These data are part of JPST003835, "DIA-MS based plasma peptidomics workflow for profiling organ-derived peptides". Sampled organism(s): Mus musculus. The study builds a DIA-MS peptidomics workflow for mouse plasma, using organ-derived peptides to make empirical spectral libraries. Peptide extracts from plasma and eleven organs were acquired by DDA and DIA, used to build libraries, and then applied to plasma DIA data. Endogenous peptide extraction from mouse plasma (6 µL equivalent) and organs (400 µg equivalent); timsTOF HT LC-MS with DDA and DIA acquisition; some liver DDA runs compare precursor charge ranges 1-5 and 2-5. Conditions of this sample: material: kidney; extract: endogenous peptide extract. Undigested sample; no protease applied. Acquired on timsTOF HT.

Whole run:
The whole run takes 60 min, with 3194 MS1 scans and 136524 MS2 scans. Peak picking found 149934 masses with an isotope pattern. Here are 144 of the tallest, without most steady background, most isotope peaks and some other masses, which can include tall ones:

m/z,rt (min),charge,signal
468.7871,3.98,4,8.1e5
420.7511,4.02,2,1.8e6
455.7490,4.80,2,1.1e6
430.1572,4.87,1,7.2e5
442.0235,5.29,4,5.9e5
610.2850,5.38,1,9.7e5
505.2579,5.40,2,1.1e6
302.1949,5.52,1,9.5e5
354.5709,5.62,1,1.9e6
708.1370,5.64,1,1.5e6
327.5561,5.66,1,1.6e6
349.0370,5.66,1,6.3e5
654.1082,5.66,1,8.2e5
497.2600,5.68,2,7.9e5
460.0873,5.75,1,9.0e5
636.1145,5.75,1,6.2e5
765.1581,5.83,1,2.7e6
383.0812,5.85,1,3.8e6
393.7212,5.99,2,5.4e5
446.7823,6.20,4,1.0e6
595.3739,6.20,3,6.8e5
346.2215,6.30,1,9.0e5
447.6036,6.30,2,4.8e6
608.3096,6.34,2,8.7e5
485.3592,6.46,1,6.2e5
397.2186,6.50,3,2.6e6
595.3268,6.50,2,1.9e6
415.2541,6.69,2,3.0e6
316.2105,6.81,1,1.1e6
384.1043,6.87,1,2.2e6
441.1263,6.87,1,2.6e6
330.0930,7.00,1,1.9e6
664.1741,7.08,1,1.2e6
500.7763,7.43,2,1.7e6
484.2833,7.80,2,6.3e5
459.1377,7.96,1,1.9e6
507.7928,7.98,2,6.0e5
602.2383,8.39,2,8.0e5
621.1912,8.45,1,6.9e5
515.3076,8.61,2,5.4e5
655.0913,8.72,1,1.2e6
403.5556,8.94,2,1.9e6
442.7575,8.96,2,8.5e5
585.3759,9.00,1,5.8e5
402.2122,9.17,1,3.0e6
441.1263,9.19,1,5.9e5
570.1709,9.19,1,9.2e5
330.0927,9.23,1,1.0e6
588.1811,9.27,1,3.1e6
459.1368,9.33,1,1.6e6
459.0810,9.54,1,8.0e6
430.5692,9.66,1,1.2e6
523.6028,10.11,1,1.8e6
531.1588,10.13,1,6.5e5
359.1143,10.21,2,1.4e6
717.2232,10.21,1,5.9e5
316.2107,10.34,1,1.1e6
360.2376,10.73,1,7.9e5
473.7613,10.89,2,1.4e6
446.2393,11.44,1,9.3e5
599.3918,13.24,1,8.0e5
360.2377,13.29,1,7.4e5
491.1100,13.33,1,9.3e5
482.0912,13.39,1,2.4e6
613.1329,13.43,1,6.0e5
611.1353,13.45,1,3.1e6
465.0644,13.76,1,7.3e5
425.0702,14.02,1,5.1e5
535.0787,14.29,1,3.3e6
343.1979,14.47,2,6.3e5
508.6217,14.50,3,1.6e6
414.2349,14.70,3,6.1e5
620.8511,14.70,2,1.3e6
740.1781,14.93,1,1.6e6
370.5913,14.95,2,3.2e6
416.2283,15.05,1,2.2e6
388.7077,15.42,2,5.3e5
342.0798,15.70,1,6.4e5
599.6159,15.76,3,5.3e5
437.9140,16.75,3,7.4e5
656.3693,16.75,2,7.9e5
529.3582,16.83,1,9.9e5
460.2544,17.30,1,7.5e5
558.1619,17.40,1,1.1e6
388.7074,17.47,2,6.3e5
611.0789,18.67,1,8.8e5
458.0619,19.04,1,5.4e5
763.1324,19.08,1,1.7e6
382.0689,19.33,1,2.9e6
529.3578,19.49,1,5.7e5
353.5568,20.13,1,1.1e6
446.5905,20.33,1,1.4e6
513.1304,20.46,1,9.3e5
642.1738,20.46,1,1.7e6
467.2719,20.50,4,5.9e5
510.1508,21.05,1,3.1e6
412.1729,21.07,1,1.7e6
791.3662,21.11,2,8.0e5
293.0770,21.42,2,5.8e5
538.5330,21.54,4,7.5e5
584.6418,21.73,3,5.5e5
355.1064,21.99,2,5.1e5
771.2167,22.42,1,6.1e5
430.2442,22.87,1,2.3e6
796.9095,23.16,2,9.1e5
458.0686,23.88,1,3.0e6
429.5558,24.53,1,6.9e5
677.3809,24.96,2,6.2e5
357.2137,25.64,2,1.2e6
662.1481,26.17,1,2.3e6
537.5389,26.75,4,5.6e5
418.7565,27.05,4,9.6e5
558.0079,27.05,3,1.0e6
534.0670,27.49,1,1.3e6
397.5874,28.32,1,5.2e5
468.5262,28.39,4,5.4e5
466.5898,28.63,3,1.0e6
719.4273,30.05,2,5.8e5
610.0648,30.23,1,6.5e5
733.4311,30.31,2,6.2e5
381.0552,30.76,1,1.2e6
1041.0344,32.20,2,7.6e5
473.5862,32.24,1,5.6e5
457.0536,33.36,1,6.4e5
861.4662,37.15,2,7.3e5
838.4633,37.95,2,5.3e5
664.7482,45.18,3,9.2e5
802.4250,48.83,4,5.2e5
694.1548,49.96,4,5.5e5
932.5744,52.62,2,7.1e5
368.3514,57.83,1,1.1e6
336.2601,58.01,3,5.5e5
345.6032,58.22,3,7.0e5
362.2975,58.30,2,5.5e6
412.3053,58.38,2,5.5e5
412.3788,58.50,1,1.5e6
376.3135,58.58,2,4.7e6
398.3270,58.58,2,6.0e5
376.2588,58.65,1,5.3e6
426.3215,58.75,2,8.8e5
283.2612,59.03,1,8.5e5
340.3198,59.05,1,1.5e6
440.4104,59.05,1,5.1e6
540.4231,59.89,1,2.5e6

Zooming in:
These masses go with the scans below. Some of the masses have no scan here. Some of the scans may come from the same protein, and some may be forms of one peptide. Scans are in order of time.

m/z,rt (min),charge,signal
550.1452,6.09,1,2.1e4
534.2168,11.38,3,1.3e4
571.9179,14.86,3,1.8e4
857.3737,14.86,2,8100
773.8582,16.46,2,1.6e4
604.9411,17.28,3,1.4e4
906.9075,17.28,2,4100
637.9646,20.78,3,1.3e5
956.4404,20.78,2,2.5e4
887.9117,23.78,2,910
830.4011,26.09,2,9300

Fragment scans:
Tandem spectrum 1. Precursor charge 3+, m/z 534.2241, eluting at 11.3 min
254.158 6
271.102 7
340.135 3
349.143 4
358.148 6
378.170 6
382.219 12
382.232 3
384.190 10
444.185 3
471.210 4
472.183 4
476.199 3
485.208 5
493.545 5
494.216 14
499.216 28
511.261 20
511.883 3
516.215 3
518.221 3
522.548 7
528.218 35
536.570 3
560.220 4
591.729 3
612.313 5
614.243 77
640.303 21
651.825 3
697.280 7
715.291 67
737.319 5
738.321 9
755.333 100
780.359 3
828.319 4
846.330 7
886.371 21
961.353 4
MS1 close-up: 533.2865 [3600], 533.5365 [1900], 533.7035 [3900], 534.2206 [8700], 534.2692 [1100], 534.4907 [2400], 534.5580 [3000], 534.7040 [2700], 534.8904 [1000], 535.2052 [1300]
Possible identities:
* RPQEEDMTDDLDH	99%
From: Glycine N-acyltransferase-like protein Keg1 (Keg1, Q9DCY0)
Peaks accounted for:
- 254.158: b2
- 271.102: y2
- 349.143: y6-H2O^2+
- 358.148: y6^2+
- 378.170: b6^2+
- 382.219: b3
- 384.190: y3
- 472.183: y8-H2O^2+
- 485.208: b8-H2O^2+
- 494.216: b8^2+
- 499.216: y4
- 511.261: b4
- 528.218: precursor-H2O^3+
- 612.313: a5
- 614.243: y5
- 640.303: b5
- 697.280: y6-H2O
- 715.291: y6
- 737.319: b6-H2O
- 755.333: b6
- 828.319: y7-H2O
- 846.330: y7
- 886.371: b7
- 961.353: y8

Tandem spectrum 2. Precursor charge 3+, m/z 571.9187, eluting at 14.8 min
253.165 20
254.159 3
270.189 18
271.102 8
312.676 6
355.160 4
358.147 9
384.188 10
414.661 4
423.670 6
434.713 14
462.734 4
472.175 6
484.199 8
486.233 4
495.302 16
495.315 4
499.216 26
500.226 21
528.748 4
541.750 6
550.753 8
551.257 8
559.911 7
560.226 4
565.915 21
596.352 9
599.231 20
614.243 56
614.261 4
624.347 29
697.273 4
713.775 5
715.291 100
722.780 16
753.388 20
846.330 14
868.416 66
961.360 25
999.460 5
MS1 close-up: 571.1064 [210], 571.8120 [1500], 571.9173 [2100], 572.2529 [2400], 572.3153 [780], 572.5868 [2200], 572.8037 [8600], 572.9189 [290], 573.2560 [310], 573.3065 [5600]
Relative to scan 1, this peptide measures about 113.08 Da heavier. The peaks in common include that scan's y2, y3, y4, y5, y6, y6^2+, y7 and y8. Shifted by that mass, divided by the ion's charge: that scan's b3 to 495.302 (b4 here), b4 to 624.347 (b5 here), b5 to 753.388 (b6 here), b6 to 868.416 (b7 here), b6^2+ to 434.713 (b7^2+ here).
Possible identities:
* IRPQEEDMTDDLDH	99%
From: Glycine N-acyltransferase-like protein Keg1 (Keg1, Q9DCY0)
Peaks accounted for:
- 253.165: b2-NH3
- 254.159: internal-RP
- 270.189: b2
- 271.102: y2
- 312.676: b5^2+
- 355.160: internal-PQE
- 358.147: y6^2+
- 384.188: y3
- 414.661: y7-H2O^2+
- 423.670: y7^2+
- 434.713: b7^2+
- 472.175: y8-H2O^2+
- 495.302: b4
- 499.216: y4
- 500.226: b8^2+
- 541.750: b9-H2O^2+
- 550.753: b9^2+
- 551.257: b9^2+ isotope
- 565.915: precursor-H2O^3+
- 596.352: a5
- 599.231: internal-PQEED
- 614.243: y5
- 624.347: b5
- 697.273: y6-H2O
- 713.775: y12-H2O^2+
- 715.291: y6
- 722.780: y12^2+
- 753.388: b6
- 846.330: y7
- 868.416: b7
- 961.360: y8
- 999.460: b8

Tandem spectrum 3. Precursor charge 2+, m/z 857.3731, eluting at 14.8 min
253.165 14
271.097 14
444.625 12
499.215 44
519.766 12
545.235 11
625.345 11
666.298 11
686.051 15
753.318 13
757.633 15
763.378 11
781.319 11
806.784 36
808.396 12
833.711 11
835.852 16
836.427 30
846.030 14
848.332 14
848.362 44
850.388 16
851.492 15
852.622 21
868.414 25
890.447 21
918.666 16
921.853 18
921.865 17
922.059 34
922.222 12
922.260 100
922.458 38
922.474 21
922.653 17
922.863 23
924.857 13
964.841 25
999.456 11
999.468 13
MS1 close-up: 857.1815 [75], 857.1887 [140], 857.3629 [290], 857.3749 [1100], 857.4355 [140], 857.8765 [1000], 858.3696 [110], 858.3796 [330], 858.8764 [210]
The same neutral mass as scan 2, in a different charge state and at about the same time. Shared peaks include scan 2's b7, b8 and y4.
Possible identities:
* IRPQEEDMTDDLDH	60%
* other	40%
From: Glycine N-acyltransferase-like protein Keg1 (Keg1, Q9DCY0), if the peptide is right
Peaks accounted for:
- 253.165: b2-NH3
- 499.215: y4
- 848.362: precursor-H2O^2+
- 850.388: b7-H2O
- 868.414: b7
- 999.456: b8

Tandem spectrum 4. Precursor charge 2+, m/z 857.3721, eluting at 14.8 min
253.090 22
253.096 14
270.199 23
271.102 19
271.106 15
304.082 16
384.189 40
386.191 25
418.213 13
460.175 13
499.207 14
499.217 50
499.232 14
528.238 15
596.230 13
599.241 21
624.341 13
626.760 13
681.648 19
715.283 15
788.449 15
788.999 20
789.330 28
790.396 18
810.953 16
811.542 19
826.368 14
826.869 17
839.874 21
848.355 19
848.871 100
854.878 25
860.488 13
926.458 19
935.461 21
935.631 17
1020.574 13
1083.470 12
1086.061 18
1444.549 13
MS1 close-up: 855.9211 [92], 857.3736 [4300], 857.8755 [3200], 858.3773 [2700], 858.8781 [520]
Same neutral mass as scan 2, in a different charge state and at about the same time. Shared peaks include scan 2's b5, y2, y3, y4 and y6.
Possible identities:
* IRPQEEDMTDDLDH	90%
From: Glycine N-acyltransferase-like protein Keg1 (Keg1, Q9DCY0)
Peaks accounted for:
- 253.096: y2-H2O
- 271.102: y2
- 384.189: y3
- 499.217: y4
- 596.230: y5-H2O
- 624.341: b5
- 715.283: y6
- 848.355: precursor-H2O^2+
- 848.871: precursor-NH3^2+
- 1083.470: b9-NH3
- 1444.549: y12

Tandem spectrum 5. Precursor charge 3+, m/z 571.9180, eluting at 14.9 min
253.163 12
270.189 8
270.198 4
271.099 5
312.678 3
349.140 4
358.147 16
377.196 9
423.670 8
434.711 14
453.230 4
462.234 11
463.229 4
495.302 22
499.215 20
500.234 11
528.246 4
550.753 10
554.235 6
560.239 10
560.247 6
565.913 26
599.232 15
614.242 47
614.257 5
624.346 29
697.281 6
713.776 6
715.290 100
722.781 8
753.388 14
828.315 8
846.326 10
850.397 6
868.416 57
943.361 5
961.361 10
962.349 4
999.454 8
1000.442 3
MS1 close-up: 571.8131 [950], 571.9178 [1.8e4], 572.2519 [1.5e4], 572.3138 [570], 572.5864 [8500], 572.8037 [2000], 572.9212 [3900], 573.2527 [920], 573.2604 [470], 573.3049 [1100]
The same precursor as scan 2 and at about the same time. Recurring here: scan 2's y4, y5, y6, y6^2+, y7, y7^2+, y8 and y12^2+.
Possible identities:
* IRPQEEDMTDDLDH	99%
From: Glycine N-acyltransferase-like protein Keg1 (Keg1, Q9DCY0)
Peaks accounted for:
- 253.163: b2-NH3
- 270.189: b2
- 271.099: y2
- 312.678: b5^2+
- 349.140: y6-H2O^2+
- 358.147: y6^2+
- 377.196: b6^2+
- 423.670: y7^2+
- 434.711: b7^2+
- 495.302: b4
- 499.215: y4
- 500.234: b8^2+
- 550.753: b9^2+
- 565.913: precursor-H2O^3+
- 599.232: internal-PQEED
- 614.242: y5
- 624.346: b5
- 697.281: y6-H2O
- 713.776: y12-H2O^2+
- 715.290: y6
- 722.781: y12^2+
- 753.388: b6
- 828.315: y7-H2O
- 846.326: y7
- 850.397: b7-H2O
- 868.416: b7
- 943.361: y8-H2O
- 961.361: y8
- 999.454: b8

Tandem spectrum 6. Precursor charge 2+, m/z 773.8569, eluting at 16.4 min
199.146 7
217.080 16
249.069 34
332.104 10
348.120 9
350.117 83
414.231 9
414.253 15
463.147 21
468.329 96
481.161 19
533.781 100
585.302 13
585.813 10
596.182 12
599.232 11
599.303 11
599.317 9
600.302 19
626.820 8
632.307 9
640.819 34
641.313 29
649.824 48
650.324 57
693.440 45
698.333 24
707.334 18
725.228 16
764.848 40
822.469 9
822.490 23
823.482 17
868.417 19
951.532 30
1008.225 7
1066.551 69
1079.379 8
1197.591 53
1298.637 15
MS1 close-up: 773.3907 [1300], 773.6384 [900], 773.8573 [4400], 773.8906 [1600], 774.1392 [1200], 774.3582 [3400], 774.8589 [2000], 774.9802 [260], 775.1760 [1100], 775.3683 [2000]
Possible identities:
* VVIRPQEEDMTDD	99%
From: Glycine N-acyltransferase-like protein Keg1 (Keg1, Q9DCY0)
Peaks accounted for:
- 199.146: b2
- 217.080: internal-TD
- 249.069: y2
- 332.104: y3-H2O
- 348.120: internal-DMT
- 350.117: y3
- 463.147: y4-H2O
- 468.329: b4
- 481.161: y4
- 533.781: b9^2+
- 596.182: y5
- 599.232: internal-PQEED
- 599.303: b10^2+
- 640.819: b11-H2O^2+
- 641.313: b11-NH3^2+
- 649.824: b11^2+
- 650.324: b11^2+ isotope
- 693.440: b6
- 698.333: b12-H2O^2+
- 707.334: b12^2+
- 725.228: y6
- 764.848: precursor-H2O^2+
- 822.490: b7
- 951.532: b8
- 1066.551: b9
- 1079.379: y9
- 1197.591: b10
- 1298.637: b11

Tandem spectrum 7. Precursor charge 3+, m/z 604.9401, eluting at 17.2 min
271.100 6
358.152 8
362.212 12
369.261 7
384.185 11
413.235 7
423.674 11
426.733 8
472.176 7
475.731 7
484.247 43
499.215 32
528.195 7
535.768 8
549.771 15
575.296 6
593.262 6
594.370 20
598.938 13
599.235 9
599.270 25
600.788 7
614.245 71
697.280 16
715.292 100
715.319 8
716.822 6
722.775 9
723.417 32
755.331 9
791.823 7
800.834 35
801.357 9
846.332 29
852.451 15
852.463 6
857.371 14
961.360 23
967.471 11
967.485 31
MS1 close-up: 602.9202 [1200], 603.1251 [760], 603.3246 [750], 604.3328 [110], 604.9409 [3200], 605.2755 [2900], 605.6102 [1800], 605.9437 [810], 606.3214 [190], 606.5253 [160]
Compared with scan 2, the neutral mass is about 99.06 Da heavier. The peaks in common include that scan's y4, y5, y6, y6^2+, y7, y7^2+, y8 and y12^2+. Moved by the same mass, divided by the ion's charge: that scan's b2 to 369.261 (b3 here), b4 to 594.370 (b5 here), b5 to 723.417 (b6 here), b5^2+ to 362.212 (b6^2+ here), b6 to 852.463 (b7 here).
Possible identities:
* VIRPQEEDMTDDLDH	99%
From: Glycine N-acyltransferase-like protein Keg1 (Keg1, Q9DCY0)
Peaks accounted for:
- 271.100: y2
- 358.152: y6^2+
- 362.212: b6^2+
- 369.261: b3
- 384.185: y3
- 423.674: y7^2+
- 426.733: b7^2+
- 472.176: y8-H2O^2+
- 475.731: b8-NH3^2+
- 484.247: b8^2+
- 499.215: y4
- 549.771: b9^2+
- 594.370: b5
- 598.938: precursor-H2O^3+
- 599.235: internal-PQEED
- 599.270: precursor-NH3^3+
- 614.245: y5
- 697.280: y6-H2O
- 715.292: y6
- 715.319: b12^2+
- 722.775: y12^2+
- 723.417: b6
- 791.823: y13-H2O^2+
- 800.834: y13^2+
- 846.332: y7
- 852.463: b7
- 857.371: y14^2+
- 961.360: y8
- 967.485: b8

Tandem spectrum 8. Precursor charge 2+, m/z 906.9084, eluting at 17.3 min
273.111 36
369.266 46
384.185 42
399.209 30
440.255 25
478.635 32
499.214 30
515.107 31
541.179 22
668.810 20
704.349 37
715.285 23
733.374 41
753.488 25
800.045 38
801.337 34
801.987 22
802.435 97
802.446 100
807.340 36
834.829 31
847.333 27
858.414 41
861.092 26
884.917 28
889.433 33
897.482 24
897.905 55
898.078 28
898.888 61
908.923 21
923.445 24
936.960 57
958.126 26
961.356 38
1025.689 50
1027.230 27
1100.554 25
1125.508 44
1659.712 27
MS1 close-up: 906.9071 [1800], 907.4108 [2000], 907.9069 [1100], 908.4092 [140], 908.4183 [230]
Same neutral mass as scan 7, at another charge and at about the same time. Shared peaks include scan 7's b3, y3, y4, y6 and y8.
Possible identities:
* VIRPQEEDMTDDLDH	90%
From: Glycine N-acyltransferase-like protein Keg1 (Keg1, Q9DCY0)
Peaks accounted for:
- 369.266: b3
- 384.185: y3
- 499.214: y4
- 715.285: y6
- 897.905: precursor-H2O^2+
- 961.356: y8

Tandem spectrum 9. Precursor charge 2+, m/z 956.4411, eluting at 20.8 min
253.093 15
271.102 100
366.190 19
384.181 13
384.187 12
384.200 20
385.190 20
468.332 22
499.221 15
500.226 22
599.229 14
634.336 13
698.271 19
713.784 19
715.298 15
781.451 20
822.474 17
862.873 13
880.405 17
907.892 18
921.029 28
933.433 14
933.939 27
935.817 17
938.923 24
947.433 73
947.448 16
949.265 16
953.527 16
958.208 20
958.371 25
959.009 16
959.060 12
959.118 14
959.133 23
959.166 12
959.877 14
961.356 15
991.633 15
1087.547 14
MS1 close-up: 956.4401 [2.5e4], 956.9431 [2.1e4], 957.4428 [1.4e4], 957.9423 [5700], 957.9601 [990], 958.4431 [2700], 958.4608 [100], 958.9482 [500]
Against scan 8, the neutral mass is about 99.07 Da heavier. Recurring here: scan 8's y3, y4, y6 and y8. Moved by the same mass: scan 8's b3 to 468.332 (b4 here).
Possible identities:
* VVIRPQEEDMTDDLDH	90%
From: Glycine N-acyltransferase-like protein Keg1 (Keg1, Q9DCY0)
Peaks accounted for:
- 253.093: y2-H2O
- 271.102: y2
- 384.187: y3
- 468.332: b4
- 499.221: y4
- 599.229: internal-PQEED
- 713.784: y12-H2O^2+
- 715.298: y6
- 822.474: b7
- 947.433: precursor-H2O^2+
- 961.356: y8

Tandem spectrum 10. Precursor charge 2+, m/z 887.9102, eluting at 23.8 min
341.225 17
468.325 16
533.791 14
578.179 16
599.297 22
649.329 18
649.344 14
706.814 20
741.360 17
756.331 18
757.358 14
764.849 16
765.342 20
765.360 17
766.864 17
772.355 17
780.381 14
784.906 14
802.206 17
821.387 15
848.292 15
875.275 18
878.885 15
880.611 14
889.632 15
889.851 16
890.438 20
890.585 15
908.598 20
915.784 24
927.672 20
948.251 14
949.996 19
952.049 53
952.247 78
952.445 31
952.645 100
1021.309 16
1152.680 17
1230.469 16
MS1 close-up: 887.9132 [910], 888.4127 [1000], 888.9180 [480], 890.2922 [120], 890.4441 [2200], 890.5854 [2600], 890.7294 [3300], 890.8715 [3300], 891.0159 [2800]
Relative to scan 6, the neutral mass is about 228.11 Da heavier. Recurring here: that scan's b4 and b10^2+. Shifted by that mass, divided by the ion's charge: scan 6's b12^2+ to 821.387 (b14^2+ here).
Possible identities:
* VVIRPQEEDMTDDLD	90%
From: Glycine N-acyltransferase-like protein Keg1 (Keg1, Q9DCY0)
Peaks accounted for:
- 468.325: b4
- 599.297: b10^2+
- 756.331: b13-NH3^2+
- 764.849: b13^2+
- 821.387: b14^2+

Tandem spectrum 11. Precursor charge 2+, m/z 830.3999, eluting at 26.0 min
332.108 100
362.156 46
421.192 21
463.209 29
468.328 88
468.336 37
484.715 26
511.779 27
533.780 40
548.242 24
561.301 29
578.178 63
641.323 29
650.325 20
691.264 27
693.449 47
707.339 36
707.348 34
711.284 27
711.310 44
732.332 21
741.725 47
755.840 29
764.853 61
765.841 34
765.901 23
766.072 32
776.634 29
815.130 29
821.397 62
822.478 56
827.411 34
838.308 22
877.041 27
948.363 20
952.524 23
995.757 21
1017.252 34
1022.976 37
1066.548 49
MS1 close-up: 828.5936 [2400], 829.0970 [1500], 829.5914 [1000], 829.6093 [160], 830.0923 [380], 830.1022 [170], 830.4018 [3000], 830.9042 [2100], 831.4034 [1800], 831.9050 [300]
Relative to scan 6, the neutral mass is about 113.09 Da heavier. The peaks in common include that scan's b4, b6, b7, b9, b9^2+ and b12^2+. Shifted by that mass: that scan's y2 to 362.156 (y3 here), y3 to 463.209 (y4 here), y6 to 838.308 (y7 here).
Possible identities:
* VVIRPQEEDMTDDL	99%
From: Glycine N-acyltransferase-like protein Keg1 (Keg1, Q9DCY0)
Peaks accounted for:
- 332.108: internal-TDD
- 362.156: y3
- 463.209: y4
- 468.328: b4
- 533.780: b9^2+
- 641.323: b11-NH3^2+
- 691.264: y6-H2O
- 693.449: b6
- 707.339: b12^2+
- 755.840: b13-H2O^2+
- 764.853: b13^2+
- 821.397: precursor-H2O^2+
- 822.478: b7
- 838.308: y7
- 1066.548: b9

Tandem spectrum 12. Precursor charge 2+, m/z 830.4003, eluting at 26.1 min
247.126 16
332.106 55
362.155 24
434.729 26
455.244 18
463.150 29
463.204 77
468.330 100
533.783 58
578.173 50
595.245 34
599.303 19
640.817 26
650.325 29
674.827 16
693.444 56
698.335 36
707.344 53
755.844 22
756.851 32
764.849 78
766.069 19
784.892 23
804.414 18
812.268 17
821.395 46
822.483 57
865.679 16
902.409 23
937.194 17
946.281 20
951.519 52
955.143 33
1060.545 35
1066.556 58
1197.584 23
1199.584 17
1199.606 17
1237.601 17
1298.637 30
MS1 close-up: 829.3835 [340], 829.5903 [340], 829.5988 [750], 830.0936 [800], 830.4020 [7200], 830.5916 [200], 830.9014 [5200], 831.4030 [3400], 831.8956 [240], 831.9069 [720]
The same precursor as scan 11 and at about the same time. The peaks in common include scan 11's b6, b7, b9, b9^2+, b12^2+, b13^2+, y3 and y4.
Possible identities:
* VVIRPQEEDMTDDL	99%
From: Glycine N-acyltransferase-like protein Keg1 (Keg1, Q9DCY0)
Peaks accounted for:
- 247.126: y2
- 332.106: internal-TDD
- 362.155: y3
- 463.150: internal-DMTD
- 463.204: y4
- 468.330: b4
- 533.783: b9^2+
- 599.303: b10^2+
- 640.817: b11-H2O^2+
- 693.444: b6
- 698.335: b12-H2O^2+
- 707.344: b12^2+
- 755.844: b13-H2O^2+
- 764.849: b13^2+
- 821.395: precursor-H2O^2+
- 822.483: b7
- 951.519: b8
- 1066.556: b9
- 1197.584: b10
- 1298.637: b11

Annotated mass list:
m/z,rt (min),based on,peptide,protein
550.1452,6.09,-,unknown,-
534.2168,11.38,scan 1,RPQEEDMTDDLDH,Keg1
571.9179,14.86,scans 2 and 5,IRPQEEDMTDDLDH,Keg1
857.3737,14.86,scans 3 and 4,IRPQEEDMTDDLDH,Keg1
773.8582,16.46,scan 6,VVIRPQEEDMTDD,Keg1
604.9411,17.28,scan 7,VIRPQEEDMTDDLDH,Keg1
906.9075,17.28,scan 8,VIRPQEEDMTDDLDH,Keg1
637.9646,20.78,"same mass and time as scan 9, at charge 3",VVIRPQEEDMTDDLDH,Keg1
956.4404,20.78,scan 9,VVIRPQEEDMTDDLDH,Keg1
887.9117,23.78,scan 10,VVIRPQEEDMTDDLD,Keg1
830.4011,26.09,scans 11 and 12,VVIRPQEEDMTDDL,Keg1

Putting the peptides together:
- Scans 1, 2, 4, 5, 6, 7, 8, 9, 10, 11 and 12: 7 peptides of Glycine N-acyltransferase-like protein Keg1 (Keg1, Q9DCY0). These scans cover residues 55-70 of its 295 residues. Scan 3 may belong here too.